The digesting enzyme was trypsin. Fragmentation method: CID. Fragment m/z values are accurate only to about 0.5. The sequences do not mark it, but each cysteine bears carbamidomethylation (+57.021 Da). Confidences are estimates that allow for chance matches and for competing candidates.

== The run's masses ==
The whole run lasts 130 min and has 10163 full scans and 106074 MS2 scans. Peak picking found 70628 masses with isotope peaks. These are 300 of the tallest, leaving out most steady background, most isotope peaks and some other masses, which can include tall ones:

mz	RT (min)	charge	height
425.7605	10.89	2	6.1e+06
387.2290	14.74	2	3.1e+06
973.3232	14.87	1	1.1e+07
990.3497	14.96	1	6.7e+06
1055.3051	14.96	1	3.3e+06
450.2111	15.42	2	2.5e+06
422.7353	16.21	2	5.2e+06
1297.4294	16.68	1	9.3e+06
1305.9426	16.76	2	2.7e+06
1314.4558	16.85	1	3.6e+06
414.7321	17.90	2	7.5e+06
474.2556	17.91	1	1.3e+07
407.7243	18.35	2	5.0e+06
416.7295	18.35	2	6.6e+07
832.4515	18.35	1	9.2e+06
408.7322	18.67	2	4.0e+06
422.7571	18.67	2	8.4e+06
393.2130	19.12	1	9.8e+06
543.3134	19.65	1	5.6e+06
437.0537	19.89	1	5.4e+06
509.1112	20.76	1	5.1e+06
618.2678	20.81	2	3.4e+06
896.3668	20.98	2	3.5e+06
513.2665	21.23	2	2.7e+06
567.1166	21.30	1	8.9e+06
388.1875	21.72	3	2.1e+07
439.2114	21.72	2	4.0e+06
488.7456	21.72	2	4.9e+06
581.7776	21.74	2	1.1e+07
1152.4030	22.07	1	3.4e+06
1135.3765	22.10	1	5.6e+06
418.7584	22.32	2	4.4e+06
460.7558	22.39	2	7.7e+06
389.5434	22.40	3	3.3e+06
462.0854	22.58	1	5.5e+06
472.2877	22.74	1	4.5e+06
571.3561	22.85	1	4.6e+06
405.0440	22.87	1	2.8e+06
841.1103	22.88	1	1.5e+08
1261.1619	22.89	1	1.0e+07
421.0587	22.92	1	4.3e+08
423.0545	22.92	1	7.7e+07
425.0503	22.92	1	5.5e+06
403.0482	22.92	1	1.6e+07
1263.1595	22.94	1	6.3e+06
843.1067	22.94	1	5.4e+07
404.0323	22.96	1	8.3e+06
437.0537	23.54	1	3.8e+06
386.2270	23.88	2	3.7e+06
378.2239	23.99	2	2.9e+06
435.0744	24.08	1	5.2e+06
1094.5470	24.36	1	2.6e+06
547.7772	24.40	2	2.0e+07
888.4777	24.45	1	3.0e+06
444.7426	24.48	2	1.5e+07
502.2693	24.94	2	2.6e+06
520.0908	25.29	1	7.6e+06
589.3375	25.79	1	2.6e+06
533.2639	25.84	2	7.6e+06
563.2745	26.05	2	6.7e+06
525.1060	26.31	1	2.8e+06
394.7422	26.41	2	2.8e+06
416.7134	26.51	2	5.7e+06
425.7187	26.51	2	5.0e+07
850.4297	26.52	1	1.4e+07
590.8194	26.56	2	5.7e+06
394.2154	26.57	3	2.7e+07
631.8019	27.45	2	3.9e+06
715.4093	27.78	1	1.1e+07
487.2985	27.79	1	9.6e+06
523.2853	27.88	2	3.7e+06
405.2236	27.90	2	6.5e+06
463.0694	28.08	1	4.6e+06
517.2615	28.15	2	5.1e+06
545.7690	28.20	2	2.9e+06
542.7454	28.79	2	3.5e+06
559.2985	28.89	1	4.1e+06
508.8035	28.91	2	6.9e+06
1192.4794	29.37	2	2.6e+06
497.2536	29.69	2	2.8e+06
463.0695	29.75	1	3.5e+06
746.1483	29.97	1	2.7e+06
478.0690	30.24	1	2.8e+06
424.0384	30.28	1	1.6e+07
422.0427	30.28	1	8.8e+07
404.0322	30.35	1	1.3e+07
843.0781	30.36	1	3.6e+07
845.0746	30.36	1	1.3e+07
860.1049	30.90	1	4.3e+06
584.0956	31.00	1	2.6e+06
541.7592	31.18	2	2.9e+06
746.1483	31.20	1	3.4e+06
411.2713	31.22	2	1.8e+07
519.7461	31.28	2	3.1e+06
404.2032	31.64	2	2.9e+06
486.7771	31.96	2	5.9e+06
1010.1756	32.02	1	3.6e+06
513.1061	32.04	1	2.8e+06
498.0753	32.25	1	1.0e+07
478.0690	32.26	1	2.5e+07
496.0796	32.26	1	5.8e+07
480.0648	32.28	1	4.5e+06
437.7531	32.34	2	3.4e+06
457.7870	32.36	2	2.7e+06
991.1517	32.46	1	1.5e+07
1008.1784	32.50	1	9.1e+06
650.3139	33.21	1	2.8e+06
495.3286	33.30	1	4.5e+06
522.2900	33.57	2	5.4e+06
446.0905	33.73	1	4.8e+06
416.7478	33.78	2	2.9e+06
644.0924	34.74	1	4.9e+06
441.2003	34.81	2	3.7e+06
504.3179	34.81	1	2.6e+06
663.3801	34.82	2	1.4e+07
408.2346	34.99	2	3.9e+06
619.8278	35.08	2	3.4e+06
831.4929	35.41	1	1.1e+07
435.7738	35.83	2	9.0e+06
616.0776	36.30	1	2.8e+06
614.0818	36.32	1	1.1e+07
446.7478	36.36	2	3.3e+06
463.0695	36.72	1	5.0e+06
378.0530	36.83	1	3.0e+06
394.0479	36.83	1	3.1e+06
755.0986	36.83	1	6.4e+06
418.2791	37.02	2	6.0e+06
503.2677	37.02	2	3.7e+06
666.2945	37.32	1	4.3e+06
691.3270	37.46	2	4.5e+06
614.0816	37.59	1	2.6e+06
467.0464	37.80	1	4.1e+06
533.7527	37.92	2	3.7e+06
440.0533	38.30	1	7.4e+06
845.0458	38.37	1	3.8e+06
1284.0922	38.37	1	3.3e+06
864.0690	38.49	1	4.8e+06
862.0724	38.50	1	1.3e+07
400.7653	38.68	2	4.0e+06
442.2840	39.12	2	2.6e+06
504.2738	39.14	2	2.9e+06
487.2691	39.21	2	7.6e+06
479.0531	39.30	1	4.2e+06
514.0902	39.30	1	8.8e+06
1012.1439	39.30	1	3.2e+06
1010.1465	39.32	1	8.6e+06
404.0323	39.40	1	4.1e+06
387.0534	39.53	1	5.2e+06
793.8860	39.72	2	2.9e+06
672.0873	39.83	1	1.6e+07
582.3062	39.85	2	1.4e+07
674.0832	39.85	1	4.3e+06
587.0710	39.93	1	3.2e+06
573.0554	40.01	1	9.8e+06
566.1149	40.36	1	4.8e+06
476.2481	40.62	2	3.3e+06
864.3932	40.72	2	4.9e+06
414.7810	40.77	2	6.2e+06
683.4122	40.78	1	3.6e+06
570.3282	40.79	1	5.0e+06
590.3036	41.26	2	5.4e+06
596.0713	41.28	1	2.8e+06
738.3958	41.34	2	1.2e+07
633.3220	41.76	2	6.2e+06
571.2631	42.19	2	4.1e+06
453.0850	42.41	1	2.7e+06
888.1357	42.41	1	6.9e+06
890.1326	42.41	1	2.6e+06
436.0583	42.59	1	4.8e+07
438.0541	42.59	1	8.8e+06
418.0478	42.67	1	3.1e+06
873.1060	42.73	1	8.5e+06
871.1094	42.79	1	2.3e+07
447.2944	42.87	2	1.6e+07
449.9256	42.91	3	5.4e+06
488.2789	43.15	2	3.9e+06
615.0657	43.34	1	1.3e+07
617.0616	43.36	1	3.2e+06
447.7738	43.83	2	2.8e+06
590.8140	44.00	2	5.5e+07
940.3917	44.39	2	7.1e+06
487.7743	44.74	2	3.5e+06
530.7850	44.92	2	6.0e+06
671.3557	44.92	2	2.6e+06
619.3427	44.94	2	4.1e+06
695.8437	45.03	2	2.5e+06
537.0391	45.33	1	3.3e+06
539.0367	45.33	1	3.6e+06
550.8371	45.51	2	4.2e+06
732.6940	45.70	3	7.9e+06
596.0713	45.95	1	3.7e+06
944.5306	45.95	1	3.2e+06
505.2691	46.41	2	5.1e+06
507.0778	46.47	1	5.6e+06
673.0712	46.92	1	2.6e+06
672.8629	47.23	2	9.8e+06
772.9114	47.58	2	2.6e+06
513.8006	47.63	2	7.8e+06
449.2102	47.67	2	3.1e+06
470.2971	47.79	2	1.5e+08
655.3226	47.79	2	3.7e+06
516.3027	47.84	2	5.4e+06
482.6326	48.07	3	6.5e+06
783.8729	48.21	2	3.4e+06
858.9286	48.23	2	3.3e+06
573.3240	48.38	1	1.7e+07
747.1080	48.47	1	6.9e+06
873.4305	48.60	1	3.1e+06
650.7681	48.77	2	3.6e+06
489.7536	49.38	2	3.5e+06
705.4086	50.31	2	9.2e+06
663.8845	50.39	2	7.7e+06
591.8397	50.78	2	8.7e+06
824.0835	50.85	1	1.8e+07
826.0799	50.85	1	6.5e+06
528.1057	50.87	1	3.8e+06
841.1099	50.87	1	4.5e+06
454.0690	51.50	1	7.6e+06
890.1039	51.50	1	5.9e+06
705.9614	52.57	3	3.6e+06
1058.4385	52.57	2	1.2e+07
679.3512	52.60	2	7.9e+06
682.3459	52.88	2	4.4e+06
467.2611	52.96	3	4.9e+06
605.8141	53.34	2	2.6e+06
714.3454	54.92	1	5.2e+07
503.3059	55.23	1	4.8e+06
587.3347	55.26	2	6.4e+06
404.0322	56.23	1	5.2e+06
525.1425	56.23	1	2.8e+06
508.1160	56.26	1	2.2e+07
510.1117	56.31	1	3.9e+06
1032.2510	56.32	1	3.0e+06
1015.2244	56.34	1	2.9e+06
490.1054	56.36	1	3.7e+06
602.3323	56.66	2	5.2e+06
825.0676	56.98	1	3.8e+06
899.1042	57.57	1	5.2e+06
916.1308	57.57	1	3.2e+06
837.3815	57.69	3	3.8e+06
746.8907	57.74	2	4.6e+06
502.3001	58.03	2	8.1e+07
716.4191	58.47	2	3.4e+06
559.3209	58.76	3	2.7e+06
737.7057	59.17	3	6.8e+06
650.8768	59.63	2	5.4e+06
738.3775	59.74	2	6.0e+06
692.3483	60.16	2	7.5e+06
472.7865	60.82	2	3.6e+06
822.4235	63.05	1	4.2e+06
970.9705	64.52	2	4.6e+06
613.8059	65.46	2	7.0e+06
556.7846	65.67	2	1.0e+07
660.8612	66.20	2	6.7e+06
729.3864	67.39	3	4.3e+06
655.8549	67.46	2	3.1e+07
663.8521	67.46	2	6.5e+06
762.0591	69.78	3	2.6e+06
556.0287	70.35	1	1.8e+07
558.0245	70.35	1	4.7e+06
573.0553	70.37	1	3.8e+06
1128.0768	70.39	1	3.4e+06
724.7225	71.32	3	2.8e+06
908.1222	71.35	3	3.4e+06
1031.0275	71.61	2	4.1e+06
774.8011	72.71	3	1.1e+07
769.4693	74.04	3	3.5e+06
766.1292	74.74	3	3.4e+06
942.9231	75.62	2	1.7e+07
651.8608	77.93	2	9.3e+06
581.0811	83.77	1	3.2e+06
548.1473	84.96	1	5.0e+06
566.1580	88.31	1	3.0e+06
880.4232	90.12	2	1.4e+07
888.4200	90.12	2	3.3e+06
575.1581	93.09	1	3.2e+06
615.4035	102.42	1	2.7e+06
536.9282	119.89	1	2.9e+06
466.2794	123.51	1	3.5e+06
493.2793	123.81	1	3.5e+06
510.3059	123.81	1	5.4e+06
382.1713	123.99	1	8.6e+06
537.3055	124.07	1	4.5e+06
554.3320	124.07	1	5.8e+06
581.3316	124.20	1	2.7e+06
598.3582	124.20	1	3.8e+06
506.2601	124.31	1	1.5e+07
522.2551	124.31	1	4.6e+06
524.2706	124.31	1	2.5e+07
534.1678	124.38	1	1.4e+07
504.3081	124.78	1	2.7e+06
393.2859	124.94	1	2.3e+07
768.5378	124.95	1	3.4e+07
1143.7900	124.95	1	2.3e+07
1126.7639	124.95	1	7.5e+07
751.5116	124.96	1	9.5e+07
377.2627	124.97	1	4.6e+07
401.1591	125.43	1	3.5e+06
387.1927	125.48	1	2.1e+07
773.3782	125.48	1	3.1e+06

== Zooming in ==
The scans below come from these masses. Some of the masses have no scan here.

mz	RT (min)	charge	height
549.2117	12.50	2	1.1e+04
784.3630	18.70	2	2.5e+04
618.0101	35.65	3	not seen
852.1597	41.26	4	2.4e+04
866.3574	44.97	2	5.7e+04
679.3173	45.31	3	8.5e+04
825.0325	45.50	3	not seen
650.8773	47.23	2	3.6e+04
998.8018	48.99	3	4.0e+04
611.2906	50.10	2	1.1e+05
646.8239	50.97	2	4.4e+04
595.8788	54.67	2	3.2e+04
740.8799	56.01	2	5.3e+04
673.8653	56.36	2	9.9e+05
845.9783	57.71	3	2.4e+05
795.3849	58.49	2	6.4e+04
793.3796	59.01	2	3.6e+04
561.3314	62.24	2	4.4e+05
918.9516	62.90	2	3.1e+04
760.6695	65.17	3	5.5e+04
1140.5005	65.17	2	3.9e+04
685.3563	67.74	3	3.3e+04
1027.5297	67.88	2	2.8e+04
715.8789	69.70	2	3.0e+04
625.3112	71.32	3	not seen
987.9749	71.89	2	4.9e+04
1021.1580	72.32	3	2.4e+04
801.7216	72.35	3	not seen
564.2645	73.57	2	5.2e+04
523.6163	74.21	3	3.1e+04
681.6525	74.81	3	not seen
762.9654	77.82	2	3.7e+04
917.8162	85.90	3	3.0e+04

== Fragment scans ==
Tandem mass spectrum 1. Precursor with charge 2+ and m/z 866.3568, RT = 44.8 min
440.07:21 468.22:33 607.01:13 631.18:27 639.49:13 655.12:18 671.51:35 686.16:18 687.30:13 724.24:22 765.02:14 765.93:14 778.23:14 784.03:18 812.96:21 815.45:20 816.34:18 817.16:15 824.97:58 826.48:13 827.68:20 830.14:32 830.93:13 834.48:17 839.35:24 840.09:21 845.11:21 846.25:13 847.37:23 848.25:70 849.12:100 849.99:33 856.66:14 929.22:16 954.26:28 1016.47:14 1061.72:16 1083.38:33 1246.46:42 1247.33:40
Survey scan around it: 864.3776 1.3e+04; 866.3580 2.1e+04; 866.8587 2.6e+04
Peptide candidates:
1. EGEGIYEDDFSSNNR (90%)
Assignments: 468.22 (b5-H2O+), 631.18 (b6-H2O+), 724.24 (y6+), 778.23 (b7+), 839.35 (y7+), 954.26 (y8+), 1083.38 (y9+), 1246.46 (y10+), 1247.33 (y10+ isotope)

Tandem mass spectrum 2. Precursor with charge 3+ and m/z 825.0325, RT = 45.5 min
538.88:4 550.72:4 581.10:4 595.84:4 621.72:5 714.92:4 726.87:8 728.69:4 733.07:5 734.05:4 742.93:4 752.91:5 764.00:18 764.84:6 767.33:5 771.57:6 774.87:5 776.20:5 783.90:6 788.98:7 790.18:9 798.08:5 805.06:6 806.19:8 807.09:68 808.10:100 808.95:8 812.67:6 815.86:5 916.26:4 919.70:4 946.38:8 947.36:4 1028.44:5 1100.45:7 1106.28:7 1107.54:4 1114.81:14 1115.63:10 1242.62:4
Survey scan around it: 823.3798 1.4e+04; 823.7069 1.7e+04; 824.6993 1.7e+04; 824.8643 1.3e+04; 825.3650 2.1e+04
Peptide candidates:
1. LEEPQDQEMAAANVDGEQDGTPK selected as M+1 (60%)
Assignments: 764.00 (b14++), 808.10 (y16-H2O++), 946.38 (y9+), 947.36 (y9+ isotope), 1028.44 (y10-NH3+), 1100.45 (b9+), 1114.81 (b21++), 1242.62 (b11+)

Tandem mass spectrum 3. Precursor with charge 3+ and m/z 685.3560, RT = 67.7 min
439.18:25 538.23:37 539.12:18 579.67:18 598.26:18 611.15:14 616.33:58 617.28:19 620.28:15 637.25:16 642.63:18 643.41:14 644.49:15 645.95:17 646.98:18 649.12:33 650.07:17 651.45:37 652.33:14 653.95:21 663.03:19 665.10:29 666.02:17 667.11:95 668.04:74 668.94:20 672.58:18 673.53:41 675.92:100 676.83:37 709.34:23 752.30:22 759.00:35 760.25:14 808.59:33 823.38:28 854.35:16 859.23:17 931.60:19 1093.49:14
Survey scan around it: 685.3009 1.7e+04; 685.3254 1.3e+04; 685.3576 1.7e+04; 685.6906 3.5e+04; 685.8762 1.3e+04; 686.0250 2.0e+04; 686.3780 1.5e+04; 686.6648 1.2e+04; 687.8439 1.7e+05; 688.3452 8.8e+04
Peptide candidates:
1. LLATSGVFAADNAADVVTYR (90%)
Assignments: 439.18 (y3+), 538.23 (y4+), 598.26 (y11++), 616.33 (b13++), 620.28 (y5-NH3+), 637.25 (y5+), 709.34 (b15++), 752.30 (y6+), 759.00 (b16++), 808.59 (b17++), 823.38 (y7+), 859.23 (b18++), 931.60 (b19-H2O++ or b10+)

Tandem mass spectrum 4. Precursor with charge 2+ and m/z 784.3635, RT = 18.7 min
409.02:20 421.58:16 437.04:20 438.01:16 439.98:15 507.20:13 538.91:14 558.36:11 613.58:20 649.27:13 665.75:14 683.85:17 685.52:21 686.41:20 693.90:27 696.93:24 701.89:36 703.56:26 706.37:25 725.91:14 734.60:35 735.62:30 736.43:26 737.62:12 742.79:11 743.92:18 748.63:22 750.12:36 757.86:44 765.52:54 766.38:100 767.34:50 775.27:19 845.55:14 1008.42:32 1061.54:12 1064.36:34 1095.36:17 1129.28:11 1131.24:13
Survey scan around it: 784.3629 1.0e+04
Peptide candidates:
1. SSNLASSSQGAAGESSK (90%)
Assignments: 507.20 (y5+), 649.27 (y7+), 706.37 (y8+), 775.27 (parent-H2O++), 1008.42 (y11+), 1061.54 (b12+), 1095.36 (y12+)

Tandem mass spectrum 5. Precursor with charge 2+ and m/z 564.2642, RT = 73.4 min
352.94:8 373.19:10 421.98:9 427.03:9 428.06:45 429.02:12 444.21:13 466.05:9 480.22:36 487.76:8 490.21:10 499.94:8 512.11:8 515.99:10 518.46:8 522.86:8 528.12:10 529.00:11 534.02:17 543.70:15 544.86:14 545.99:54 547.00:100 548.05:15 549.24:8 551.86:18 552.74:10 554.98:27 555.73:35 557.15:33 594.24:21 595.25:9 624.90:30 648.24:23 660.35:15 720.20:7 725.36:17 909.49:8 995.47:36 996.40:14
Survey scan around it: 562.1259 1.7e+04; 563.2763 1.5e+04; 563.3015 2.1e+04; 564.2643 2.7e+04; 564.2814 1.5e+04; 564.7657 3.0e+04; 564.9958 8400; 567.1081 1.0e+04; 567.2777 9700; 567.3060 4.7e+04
Peptide candidates:
1. AMSIMNSFIN (70%)
Assignments: 480.22 (y4+), 594.24 (y5+), 595.25 (y5+ isotope), 648.24 (b6+), 725.36 (y6+), 995.47 (b9+), 996.40 (b9+ isotope)

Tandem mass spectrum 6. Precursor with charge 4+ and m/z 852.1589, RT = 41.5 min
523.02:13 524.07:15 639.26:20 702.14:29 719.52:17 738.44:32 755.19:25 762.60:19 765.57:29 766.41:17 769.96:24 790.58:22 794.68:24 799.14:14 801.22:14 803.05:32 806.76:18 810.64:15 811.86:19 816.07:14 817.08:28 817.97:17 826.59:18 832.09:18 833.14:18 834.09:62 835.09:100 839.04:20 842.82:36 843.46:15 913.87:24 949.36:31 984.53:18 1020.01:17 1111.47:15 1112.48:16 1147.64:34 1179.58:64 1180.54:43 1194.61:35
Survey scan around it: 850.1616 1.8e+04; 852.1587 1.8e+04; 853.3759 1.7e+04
Peptide candidates:
1. KGPSAGEQAPSTPSAAAADVSSTASASAAGTSTDKNR selected as M+1 (90%)
Assignments: 719.52 (b16++ or y15++), 755.19 (b8+ or b17++), 765.57 (y25+++), 790.58 (b18++), 799.14 (y26+++), 839.04 (b19-H2O++), 913.87 (y19++), 949.36 (y9+), 984.53 (y21++ or b22++), 1020.01 (y22++), 1111.47 (b12+), 1147.64 (y25++)

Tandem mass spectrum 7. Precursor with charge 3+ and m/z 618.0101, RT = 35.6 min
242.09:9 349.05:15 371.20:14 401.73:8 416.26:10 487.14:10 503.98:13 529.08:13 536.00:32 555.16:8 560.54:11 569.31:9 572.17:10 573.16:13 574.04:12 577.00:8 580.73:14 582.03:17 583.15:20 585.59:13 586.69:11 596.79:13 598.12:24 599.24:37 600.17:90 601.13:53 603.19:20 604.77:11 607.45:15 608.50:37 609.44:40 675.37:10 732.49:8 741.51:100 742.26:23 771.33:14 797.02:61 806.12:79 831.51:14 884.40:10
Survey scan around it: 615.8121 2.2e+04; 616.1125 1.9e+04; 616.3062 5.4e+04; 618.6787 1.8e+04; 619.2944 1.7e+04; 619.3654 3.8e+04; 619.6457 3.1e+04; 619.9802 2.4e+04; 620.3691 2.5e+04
Peptide candidates:
1. LKEPSTNVVLADHVTTK (99%)
Assignments: 242.09 (b2+), 349.05 (y3+), 371.20 (b3+), 536.00 (b15+++), 555.16 (b5+), 577.00 (b11++), 599.24 (y11++), 741.51 (y14++), 771.33 (y7+), 806.12 (y15++), 884.40 (y8+)

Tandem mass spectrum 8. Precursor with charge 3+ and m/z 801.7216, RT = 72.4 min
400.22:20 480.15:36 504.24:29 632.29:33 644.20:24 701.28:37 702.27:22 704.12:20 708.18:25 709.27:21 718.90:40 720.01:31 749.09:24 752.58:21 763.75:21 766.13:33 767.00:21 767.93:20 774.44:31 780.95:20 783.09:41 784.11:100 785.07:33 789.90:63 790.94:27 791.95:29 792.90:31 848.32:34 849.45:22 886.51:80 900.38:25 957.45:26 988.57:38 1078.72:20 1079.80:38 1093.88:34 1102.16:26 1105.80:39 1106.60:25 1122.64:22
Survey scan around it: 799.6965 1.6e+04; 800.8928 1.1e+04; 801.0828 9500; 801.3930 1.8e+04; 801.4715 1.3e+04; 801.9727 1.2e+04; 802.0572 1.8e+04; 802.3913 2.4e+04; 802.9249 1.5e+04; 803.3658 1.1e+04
Peptide candidates:
1. TVGAVAEVTEEEAEENLQDTIR (60%)
Assignments: 400.22 (a5+), 504.24 (y4+), 632.29 (y5+), 644.20 (b13++), 708.18 (b14++), 763.75 (b15-H2O++), 886.51 (b17++), 957.45 (b10+), 988.57 (y8+ or y17++), 1102.16 (y20++)

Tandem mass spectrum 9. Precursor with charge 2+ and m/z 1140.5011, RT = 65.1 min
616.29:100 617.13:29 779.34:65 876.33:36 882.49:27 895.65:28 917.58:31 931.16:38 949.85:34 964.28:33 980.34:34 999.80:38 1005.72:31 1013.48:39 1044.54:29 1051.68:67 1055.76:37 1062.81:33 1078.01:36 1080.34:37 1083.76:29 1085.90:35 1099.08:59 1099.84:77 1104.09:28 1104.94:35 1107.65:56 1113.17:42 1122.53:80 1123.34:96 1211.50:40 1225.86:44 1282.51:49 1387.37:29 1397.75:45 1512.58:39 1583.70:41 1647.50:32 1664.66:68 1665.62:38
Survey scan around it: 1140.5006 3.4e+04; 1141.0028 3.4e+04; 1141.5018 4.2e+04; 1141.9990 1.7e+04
Peptide candidates:
1. EAVFSYADDACSANYPLMQK (99%)
Assignments: 616.29 (y5+), 617.13 (y5+ isotope), 779.34 (y6+), 917.58 (y16++), 980.34 (b9-H2O+), 1211.50 (y10+), 1282.51 (y11+), 1387.37 (b13+), 1397.75 (y12+), 1512.58 (y13+), 1583.70 (y14+), 1664.66 (b15+), 1665.62 (b15+ isotope)

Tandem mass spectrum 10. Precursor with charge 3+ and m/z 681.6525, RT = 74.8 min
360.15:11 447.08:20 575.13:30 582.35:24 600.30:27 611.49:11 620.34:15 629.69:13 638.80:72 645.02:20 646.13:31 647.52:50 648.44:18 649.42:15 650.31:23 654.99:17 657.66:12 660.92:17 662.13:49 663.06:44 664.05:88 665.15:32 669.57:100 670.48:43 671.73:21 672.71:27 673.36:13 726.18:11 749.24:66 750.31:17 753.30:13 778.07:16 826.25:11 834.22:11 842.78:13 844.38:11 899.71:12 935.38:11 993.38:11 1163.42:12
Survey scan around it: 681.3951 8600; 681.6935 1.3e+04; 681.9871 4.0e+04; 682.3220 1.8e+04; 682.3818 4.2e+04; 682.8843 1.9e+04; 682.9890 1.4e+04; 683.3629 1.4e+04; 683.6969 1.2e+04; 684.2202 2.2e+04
Peptide candidates:
1. EDMLNQLYSSISSQSNAR (99%)
Assignments: 360.15 (y3+), 447.08 (y4+), 575.13 (y5+), 582.35 (b10-H2O++), 600.30 (y11++), 638.80 (b11-H2O++), 647.52 (b11++), 662.13 (y6+), 749.24 (y7+), 750.31 (y7+ isotope), 778.07 (y14++), 826.25 (b7-H2O+), 834.22 (y15++), 842.78 (b15++), 844.38 (b7+ or y8-H2O+), 899.71 (y16++ or b16++), 935.38 (b17++), 1163.42 (b10-H2O+)

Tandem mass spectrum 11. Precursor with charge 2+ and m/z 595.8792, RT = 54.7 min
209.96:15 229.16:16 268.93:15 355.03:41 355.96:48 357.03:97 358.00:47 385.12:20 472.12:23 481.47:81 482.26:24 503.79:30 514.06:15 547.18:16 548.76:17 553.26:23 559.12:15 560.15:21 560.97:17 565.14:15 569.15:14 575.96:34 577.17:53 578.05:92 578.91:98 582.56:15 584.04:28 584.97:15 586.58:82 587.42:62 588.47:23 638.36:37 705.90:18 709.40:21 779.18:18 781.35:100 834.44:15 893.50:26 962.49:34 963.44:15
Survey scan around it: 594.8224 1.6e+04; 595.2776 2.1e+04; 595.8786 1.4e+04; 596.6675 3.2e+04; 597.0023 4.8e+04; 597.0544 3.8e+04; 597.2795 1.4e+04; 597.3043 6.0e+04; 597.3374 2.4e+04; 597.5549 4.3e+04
Peptide candidates:
1. TPVALAPIAKPL (30%)
Assignments: 229.16 (y2+), 355.03 (y7++), 357.03 (y3+), 482.26 (b5+), 553.26 (b6+), 586.58 (parent-H2O++), 638.36 (y6+), 709.40 (y7+), 834.44 (b9+), 893.50 (y9+), 962.49 (b10+), 963.44 (b10+ isotope)

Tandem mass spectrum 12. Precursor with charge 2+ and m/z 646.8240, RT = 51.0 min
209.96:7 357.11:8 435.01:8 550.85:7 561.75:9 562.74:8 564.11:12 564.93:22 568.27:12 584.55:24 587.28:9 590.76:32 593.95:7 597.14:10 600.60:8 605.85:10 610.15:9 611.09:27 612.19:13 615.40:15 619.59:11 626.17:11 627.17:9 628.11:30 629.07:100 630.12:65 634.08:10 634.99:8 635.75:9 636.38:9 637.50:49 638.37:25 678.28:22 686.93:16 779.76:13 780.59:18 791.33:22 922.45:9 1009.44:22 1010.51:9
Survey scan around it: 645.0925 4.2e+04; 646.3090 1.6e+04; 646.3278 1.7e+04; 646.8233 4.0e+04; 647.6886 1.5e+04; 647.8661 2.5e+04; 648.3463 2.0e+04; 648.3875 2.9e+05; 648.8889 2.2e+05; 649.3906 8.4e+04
Peptide candidates:
1. IGISMISDAEEK (99%)
Assignments: 561.75 (y10++), 590.76 (y11++), 615.40 (b6+), 637.50 (parent-H2O++), 678.28 (y6+), 791.33 (y7+), 922.45 (y8+), 1009.44 (y9+), 1010.51 (y9+ isotope)

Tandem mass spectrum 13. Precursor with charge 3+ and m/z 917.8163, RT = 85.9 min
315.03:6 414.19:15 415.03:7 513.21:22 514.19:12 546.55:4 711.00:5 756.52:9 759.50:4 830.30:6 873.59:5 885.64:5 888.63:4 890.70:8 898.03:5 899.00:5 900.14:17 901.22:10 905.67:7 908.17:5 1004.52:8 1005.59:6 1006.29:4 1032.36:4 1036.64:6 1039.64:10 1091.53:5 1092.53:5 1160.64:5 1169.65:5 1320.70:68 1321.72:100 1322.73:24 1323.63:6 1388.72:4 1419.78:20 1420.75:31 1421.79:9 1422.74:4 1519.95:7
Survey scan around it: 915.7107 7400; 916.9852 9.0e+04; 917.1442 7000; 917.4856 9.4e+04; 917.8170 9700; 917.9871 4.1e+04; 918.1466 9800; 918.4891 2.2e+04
Peptide candidates:
1. LSVLPVDSEGSSNLLFSPGYIDVNVK selected as M+2 (60%)
Assignments: 546.55 (y10++), 756.52 (b15++), 873.59 (b17++), 905.67 (y17++), 1004.52 (y9+), 1005.59 (y9+ isotope), 1032.36 (b20++), 1091.53 (y10+)

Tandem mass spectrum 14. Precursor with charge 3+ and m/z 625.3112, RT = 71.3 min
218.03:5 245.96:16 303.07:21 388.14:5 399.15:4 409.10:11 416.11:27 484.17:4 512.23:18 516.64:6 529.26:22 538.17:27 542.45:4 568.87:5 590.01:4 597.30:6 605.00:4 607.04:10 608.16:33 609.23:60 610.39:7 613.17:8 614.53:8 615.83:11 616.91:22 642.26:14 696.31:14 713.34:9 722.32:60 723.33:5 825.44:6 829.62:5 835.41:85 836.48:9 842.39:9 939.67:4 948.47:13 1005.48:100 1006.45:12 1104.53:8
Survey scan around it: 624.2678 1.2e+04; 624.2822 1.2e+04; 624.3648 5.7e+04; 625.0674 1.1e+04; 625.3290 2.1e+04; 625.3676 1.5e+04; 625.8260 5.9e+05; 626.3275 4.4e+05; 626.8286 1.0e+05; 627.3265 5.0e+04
Peptide candidates:
1. AISTYLSSSLSTSESPSR selected as M+1 (45%)
Assignments: 512.23 (b10++), 597.30 (b12-H2O++), 613.17 (y12++), 1005.48 (b10-H2O+), 1006.45 (b10-H2O+ isotope)

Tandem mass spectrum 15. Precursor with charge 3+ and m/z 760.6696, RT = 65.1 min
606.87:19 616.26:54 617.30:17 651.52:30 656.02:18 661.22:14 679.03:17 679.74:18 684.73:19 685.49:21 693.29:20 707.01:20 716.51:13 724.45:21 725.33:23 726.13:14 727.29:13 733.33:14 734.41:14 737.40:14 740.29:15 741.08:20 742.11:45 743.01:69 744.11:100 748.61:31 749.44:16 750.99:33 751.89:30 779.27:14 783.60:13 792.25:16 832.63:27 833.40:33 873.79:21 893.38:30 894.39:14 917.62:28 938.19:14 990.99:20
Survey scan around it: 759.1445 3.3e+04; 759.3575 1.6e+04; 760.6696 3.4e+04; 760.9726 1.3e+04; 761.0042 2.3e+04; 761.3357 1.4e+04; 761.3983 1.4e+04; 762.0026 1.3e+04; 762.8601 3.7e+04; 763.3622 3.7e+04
The same neutral mass as scan 9, at another charge and at about the same time. The peaks in common include scan 9's y5+, y6+ and y16++.
Peptide candidates:
1. EAVFSYADDACSANYPLMQK (90%)
Assignments: 616.26 (y5+), 617.30 (y5+ isotope), 779.27 (y6+), 792.25 (y14++), 873.79 (y15++), 893.38 (y7+), 894.39 (y7+ isotope), 917.62 (y16++), 938.19 (b17++), 990.99 (y17++)

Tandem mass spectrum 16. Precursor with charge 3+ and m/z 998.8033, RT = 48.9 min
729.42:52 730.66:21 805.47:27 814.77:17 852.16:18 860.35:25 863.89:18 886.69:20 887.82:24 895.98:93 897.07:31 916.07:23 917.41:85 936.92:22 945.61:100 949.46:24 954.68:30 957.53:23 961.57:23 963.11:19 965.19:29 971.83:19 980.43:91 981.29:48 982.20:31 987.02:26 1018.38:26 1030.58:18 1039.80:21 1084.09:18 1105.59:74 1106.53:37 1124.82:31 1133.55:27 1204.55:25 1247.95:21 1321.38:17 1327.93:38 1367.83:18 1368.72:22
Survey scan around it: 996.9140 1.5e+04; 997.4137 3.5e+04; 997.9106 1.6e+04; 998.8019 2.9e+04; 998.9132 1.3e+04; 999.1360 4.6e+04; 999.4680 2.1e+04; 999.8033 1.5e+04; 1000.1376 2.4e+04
Peptide candidates:
1. VAAVCNDASVSHSSNQYVSTGMPTEAALK (90%)
Assignments: 729.42 (y7+), 805.47 (y15++ or b16-H2O++), 814.77 (b16++), 860.35 (y8+), 895.98 (b17++), 917.41 (y9+), 945.61 (b18++), 1018.38 (y10+), 1030.58 (b20-H2O++), 1039.80 (b20++), 1105.59 (y11+), 1106.53 (y11+ isotope), 1204.55 (y12+), 1247.95 (y24++), 1327.93 (y25++)

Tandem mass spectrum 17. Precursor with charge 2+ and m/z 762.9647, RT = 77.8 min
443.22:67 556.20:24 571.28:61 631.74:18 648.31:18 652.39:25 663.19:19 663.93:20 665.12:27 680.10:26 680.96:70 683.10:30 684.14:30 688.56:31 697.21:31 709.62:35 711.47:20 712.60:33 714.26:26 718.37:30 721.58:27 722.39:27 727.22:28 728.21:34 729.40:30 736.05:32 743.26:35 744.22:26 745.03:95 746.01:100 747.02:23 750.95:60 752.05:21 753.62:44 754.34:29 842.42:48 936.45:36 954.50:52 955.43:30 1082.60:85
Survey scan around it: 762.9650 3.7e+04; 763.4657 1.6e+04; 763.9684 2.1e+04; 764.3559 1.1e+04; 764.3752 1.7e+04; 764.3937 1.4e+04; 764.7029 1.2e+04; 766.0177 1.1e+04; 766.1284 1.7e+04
Peptide candidates:
1. LLVEDIGTLKPTIL (85%)
Assignments: 443.22 (y4+), 571.28 (y5+), 753.62 (parent-H2O++), 842.42 (y8+), 936.45 (b9-H2O+), 954.50 (b9+), 1082.60 (b10+)

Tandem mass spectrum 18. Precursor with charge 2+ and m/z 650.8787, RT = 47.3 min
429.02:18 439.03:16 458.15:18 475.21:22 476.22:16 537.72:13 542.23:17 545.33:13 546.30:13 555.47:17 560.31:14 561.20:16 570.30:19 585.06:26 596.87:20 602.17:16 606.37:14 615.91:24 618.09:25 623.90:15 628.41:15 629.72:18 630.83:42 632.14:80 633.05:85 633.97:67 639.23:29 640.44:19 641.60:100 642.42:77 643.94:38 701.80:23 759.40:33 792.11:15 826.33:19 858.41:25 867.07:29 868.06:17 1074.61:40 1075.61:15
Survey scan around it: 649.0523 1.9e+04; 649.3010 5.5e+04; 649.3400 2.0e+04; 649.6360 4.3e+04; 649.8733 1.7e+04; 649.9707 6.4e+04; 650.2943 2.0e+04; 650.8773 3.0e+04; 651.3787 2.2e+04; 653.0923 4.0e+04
Peptide candidates:
1. ILSEVVNASIQK (98%)
Assignments: 458.15 (y4-NH3+), 475.21 (y4+), 537.72 (y10++), 542.23 (b5+), 546.30 (y5+), 641.60 (parent-H2O++), 759.40 (y7+), 826.33 (b8+), 858.41 (y8+), 1074.61 (y10+), 1075.61 (y10+ isotope)

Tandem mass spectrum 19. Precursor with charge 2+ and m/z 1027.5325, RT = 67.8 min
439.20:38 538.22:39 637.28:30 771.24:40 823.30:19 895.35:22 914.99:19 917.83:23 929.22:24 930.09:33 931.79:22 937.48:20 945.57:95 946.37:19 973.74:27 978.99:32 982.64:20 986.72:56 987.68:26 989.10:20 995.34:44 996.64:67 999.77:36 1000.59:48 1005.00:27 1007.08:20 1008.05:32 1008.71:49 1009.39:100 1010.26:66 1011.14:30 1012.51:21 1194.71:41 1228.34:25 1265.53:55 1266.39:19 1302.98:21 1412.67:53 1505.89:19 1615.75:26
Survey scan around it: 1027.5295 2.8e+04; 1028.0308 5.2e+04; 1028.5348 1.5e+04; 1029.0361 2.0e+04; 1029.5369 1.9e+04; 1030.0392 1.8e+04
The same neutral mass as scan 3, at another charge and at about the same time. Recurring here: that scan's y3+, y4+, y5+ and y7+.
Peptide candidates:
1. LLATSGVFAADNAADVVTYR (99%)
Assignments: 439.20 (y3+), 538.22 (y4+), 637.28 (y5+), 823.30 (y7+), 1265.53 (y12+), 1266.39 (y12+ isotope), 1412.67 (y13+), 1615.75 (b17+)

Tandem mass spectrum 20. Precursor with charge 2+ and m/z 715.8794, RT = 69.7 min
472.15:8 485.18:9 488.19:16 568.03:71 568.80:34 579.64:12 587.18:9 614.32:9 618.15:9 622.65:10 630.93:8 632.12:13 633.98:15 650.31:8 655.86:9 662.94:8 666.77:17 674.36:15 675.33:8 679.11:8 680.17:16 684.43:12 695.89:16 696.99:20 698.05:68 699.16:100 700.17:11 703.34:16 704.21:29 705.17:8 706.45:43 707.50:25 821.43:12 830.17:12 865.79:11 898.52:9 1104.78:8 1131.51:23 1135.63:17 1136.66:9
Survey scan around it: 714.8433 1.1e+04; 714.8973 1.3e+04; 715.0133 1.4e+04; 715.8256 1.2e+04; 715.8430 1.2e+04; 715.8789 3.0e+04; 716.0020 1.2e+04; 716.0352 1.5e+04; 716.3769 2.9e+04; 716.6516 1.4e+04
Peptide candidates:
1. WIADELAVVAESK (90%)
Assignments: 587.18 (a5+), 632.12 (y6+), 703.34 (y7+), 706.45 (parent-H2O++), 898.52 (b8+), 1131.51 (y11+)

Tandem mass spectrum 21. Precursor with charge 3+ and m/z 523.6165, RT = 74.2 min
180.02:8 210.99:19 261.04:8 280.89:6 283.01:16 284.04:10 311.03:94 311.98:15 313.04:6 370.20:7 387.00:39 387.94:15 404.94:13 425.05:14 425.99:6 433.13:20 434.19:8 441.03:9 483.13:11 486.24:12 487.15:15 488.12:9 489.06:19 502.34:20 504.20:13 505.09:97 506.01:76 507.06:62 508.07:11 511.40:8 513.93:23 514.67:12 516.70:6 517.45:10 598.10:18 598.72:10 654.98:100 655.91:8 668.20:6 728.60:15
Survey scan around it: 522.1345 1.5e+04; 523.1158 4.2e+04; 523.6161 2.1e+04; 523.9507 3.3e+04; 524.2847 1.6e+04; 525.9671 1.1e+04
Peptide candidates:
1. IM(ox)LDIIDAIHAAEK (75%)
2. LM(ox)LDIIDAIHAAEK (15%)
Assignments for the first candidate: 261.04 (b2+), 370.20 (y7++), 486.24 (y13+++), 489.06 (b4+), 598.72 (y11++), 654.98 (y12++), 668.20 (y6+), 728.60 (y13++)

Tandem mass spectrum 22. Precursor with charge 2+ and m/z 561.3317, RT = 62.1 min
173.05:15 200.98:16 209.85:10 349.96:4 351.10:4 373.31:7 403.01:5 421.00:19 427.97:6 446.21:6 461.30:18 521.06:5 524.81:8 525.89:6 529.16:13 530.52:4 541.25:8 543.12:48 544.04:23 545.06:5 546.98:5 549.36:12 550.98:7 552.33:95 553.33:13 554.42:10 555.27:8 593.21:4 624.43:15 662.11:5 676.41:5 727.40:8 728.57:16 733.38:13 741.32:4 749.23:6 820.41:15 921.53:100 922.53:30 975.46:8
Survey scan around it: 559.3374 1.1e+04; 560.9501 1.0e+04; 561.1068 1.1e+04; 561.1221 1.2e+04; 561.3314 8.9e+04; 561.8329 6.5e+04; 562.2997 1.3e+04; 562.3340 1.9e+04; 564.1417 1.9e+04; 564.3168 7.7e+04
Peptide candidates:
1. SITSGFGVLLK (99%)
Assignments: 173.05 (a2+), 200.98 (b2+), 373.31 (y3+), 427.97 (b5-H2O+), 446.21 (b5+), 461.30 (y9++), 529.16 (y5+), 552.33 (parent-H2O++), 593.21 (b6+), 676.41 (y6+), 733.38 (y7+), 749.23 (b8+), 820.41 (y8+), 921.53 (y9+), 922.53 (y9+ isotope), 975.46 (b10+)

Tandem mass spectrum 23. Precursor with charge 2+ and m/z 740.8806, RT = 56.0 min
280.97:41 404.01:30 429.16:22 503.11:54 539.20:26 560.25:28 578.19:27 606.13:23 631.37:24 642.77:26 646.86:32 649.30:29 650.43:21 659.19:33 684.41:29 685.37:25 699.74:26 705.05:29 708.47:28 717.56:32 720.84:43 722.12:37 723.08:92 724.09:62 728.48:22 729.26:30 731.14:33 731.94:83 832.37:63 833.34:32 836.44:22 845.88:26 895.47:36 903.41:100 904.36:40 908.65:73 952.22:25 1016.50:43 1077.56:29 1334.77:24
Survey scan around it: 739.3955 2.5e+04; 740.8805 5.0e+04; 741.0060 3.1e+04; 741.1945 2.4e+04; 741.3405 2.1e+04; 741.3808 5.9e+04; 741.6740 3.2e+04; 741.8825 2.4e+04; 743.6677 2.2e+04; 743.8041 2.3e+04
Peptide candidates:
1. TSYLLADEDIGGVK (90%)
Assignments: 560.25 (b5-H2O+), 578.19 (b5+), 631.37 (b6-H2O+), 646.86 (y12++), 649.30 (b6+), 731.94 (parent-H2O++), 832.37 (y8+), 833.34 (y8+ isotope), 903.41 (y9+), 904.36 (y9+ isotope), 1016.50 (y10+), 1334.77 (b13+)

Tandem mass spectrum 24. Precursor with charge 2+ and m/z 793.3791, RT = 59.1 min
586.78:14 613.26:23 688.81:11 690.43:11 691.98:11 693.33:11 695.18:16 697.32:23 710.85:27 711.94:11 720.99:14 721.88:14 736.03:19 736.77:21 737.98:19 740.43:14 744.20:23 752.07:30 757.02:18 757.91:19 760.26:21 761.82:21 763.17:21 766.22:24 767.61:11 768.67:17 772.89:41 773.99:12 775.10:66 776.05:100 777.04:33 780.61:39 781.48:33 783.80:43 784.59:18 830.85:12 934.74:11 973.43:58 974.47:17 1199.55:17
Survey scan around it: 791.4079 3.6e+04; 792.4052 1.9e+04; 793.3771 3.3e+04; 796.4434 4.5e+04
Peptide candidates:
1. LPDGMVPGDVDLSDR (60%)
Assignments: 613.26 (b6+), 736.77 (y14++), 973.43 (y9+), 974.47 (y9+ isotope)

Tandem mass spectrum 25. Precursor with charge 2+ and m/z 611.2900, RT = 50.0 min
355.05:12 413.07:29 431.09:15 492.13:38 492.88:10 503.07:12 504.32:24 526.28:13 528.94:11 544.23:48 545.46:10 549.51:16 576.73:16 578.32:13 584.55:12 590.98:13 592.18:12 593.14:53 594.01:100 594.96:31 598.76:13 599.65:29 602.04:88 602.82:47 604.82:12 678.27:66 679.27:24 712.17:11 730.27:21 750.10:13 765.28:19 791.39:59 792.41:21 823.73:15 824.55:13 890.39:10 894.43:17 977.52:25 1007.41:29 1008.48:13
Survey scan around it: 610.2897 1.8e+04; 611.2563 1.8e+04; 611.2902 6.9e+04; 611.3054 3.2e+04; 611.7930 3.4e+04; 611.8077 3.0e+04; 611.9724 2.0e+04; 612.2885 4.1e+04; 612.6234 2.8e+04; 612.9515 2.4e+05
Peptide candidates:
1. DESVLWTESR (99%)
Assignments: 413.07 (b4-H2O+), 431.09 (b4+), 492.13 (y4+), 526.28 (b5-H2O+), 544.23 (b5+), 602.04 (parent-H2O++), 678.27 (y5+), 679.27 (y5+ isotope), 730.27 (b6+), 791.39 (y6+), 792.41 (y6+ isotope), 890.39 (y7+), 977.52 (y8+)

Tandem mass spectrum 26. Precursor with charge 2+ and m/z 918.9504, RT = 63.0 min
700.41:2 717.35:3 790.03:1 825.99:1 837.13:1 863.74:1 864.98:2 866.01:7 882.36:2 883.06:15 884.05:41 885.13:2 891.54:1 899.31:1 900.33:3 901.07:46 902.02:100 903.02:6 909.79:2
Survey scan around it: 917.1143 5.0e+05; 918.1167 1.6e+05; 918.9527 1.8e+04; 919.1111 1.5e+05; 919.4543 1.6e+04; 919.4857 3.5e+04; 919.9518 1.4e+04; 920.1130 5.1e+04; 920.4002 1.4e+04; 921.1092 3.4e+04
Peptide candidates:
1. GEALTFEDGNVTLVESR (40%)
Assignments: 900.33 (y8-NH3+)

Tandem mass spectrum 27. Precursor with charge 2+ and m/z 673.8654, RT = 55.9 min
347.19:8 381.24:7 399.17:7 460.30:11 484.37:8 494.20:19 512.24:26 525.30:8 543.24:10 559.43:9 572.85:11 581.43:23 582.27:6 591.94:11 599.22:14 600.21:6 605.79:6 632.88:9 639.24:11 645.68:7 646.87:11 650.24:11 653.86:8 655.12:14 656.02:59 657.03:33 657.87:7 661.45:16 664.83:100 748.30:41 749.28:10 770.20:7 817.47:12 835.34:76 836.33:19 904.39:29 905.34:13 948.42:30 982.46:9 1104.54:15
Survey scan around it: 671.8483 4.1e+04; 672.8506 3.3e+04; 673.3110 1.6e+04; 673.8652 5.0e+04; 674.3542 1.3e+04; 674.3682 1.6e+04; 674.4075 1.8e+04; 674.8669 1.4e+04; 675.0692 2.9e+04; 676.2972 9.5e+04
Peptide candidates:
1. LATILSPEVM(ox)EK (85%)
Assignments: 381.24 (b4-H2O+), 399.17 (b4+), 484.37 (a5+), 494.20 (b5-H2O+), 512.24 (b5+), 599.22 (b6+), 600.21 (b6+ isotope), 664.83 (parent-H2O++), 748.30 (y6+), 749.28 (y6+ isotope), 835.34 (y7+), 836.33 (y7+ isotope), 948.42 (y8+)

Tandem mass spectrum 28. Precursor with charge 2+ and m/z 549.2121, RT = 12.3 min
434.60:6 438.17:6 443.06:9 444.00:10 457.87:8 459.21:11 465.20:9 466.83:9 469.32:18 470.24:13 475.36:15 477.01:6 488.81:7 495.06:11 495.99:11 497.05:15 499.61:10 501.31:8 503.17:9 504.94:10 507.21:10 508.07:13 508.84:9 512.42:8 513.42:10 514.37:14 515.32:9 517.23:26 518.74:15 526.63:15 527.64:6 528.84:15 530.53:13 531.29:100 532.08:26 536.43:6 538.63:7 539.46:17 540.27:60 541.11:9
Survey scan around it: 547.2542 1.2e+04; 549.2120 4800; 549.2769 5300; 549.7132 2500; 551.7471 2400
Peptide candidates:
1. CPGCQGSGM(ox)K (90%)
Assignments: 438.17 (y4+), 540.27 (parent-H2O++)

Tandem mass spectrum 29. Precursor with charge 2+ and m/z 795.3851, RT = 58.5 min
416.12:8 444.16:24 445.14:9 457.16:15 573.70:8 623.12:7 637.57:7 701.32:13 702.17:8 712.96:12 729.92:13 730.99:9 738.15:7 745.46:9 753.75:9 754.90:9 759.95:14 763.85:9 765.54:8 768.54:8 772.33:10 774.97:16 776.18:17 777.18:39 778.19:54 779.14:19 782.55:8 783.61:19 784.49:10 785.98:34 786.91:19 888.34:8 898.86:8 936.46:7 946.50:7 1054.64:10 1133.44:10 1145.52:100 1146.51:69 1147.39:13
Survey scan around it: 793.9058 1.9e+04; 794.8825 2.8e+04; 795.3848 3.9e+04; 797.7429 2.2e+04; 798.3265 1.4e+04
Peptide candidates:
1. AAAMVPDMTPFPANR selected as M+1 (70%)
Assignments: 416.12 (a5+), 444.16 (b5+), 445.14 (b5+ isotope), 457.16 (y4+), 573.70 (y10++), 701.32 (y6+), 785.98 (parent-H2O++), 888.34 (b9+), 1145.52 (y10+), 1146.51 (y10+ isotope)

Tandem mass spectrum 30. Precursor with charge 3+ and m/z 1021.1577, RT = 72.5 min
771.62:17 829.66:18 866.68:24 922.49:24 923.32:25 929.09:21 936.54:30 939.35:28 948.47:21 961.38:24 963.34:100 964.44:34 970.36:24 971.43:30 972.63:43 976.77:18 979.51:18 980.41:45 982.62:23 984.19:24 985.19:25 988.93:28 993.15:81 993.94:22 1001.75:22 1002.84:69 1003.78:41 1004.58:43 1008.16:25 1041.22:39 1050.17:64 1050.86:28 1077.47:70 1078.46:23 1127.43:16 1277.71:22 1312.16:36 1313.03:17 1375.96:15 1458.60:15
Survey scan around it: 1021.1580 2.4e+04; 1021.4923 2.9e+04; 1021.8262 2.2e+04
Peptide candidates:
1. SSHLPLTEFDQALDTESLNPGEQIYEK (90%)
Assignments: 936.54 (b17++), 963.34 (y8+), 964.44 (y8+ isotope), 993.15 (b18++), 1050.17 (b19++), 1077.47 (y9+), 1078.46 (y9+ isotope), 1127.43 (b10+), 1277.71 (y11+), 1312.16 (b24++), 1375.96 (y24++), 1458.60 (b26++)

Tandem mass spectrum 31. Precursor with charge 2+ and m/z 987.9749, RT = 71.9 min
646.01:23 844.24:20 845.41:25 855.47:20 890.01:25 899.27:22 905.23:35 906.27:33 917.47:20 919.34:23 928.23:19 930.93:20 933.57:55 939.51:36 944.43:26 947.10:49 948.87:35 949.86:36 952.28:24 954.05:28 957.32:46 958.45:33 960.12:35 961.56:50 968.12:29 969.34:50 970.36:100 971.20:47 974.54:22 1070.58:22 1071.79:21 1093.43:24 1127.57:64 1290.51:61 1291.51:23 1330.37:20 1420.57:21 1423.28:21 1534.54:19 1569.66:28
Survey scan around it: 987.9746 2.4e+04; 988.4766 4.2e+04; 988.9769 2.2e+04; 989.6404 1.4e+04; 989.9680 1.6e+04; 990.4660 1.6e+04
Peptide candidates:
1. GQALADEYGIQFFETSAK (90%)
Assignments: 646.01 (y11++), 905.23 (b9+), 957.32 (y8+), 958.45 (y8+ isotope), 1070.58 (y9+), 1127.57 (y10+), 1290.51 (y11+), 1291.51 (y11+ isotope), 1534.54 (y13+), 1569.66 (b14+)

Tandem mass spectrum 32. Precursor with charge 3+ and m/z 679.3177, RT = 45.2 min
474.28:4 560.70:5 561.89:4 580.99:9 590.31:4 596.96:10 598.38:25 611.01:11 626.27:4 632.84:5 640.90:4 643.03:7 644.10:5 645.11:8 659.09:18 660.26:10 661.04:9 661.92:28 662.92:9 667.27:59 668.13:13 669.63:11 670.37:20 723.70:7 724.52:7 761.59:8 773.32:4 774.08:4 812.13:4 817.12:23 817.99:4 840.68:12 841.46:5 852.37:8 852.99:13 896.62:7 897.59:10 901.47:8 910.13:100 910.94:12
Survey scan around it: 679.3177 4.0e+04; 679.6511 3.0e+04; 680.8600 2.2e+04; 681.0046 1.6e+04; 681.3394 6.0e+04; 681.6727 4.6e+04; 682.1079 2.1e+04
Peptide candidates:
1. GCDASVLLDASPENPHPEK (90%)
Assignments: 611.01 (y11++), 667.27 (y12++), 773.32 (y14++), 817.12 (y15++), 852.37 (y16++), 910.13 (y17++)

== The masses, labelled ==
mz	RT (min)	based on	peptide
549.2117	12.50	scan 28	CPGCQGSGM(ox)K
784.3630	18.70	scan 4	SSNLASSSQGAAGESSK
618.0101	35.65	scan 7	LKEPSTNVVLADHVTTK
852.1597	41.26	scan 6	KGPSAGEQAPSTPSAAAADVSSTASASAAGTSTDKNR selected as M+1
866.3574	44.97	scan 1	EGEGIYEDDFSSNNR
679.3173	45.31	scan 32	GCDASVLLDASPENPHPEK
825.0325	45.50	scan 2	LEEPQDQEMAAANVDGEQDGTPK selected as M+1 (uncertain)
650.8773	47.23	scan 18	ILSEVVNASIQK
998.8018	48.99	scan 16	VAAVCNDASVSHSSNQYVSTGMPTEAALK
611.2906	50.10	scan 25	DESVLWTESR
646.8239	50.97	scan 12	IGISMISDAEEK
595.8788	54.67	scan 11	TPVALAPIAKPL (only a guess)
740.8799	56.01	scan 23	TSYLLADEDIGGVK
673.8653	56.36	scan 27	LATILSPEVM(ox)EK
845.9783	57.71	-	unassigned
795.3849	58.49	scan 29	AAAMVPDMTPFPANR selected as M+1 (uncertain)
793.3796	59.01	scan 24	LPDGMVPGDVDLSDR (uncertain)
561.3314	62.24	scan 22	SITSGFGVLLK
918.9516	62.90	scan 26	GEALTFEDGNVTLVESR (only a guess)
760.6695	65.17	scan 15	EAVFSYADDACSANYPLMQK
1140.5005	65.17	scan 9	EAVFSYADDACSANYPLMQK
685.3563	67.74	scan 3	LLATSGVFAADNAADVVTYR
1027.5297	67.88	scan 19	LLATSGVFAADNAADVVTYR
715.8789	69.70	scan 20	WIADELAVVAESK
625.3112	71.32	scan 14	AISTYLSSSLSTSESPSR selected as M+1 (only a guess)
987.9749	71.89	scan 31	GQALADEYGIQFFETSAK
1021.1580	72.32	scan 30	SSHLPLTEFDQALDTESLNPGEQIYEK
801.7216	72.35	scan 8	TVGAVAEVTEEEAEENLQDTIR (uncertain)
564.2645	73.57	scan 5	AMSIMNSFIN (uncertain)
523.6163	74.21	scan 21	IM(ox)LDIIDAIHAAEK (I or L uncertain)
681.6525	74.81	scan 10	EDMLNQLYSSISSQSNAR
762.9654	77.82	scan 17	LLVEDIGTLKPTIL
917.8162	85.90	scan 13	LSVLPVDSEGSSNLLFSPGYIDVNVK selected as M+2 (uncertain)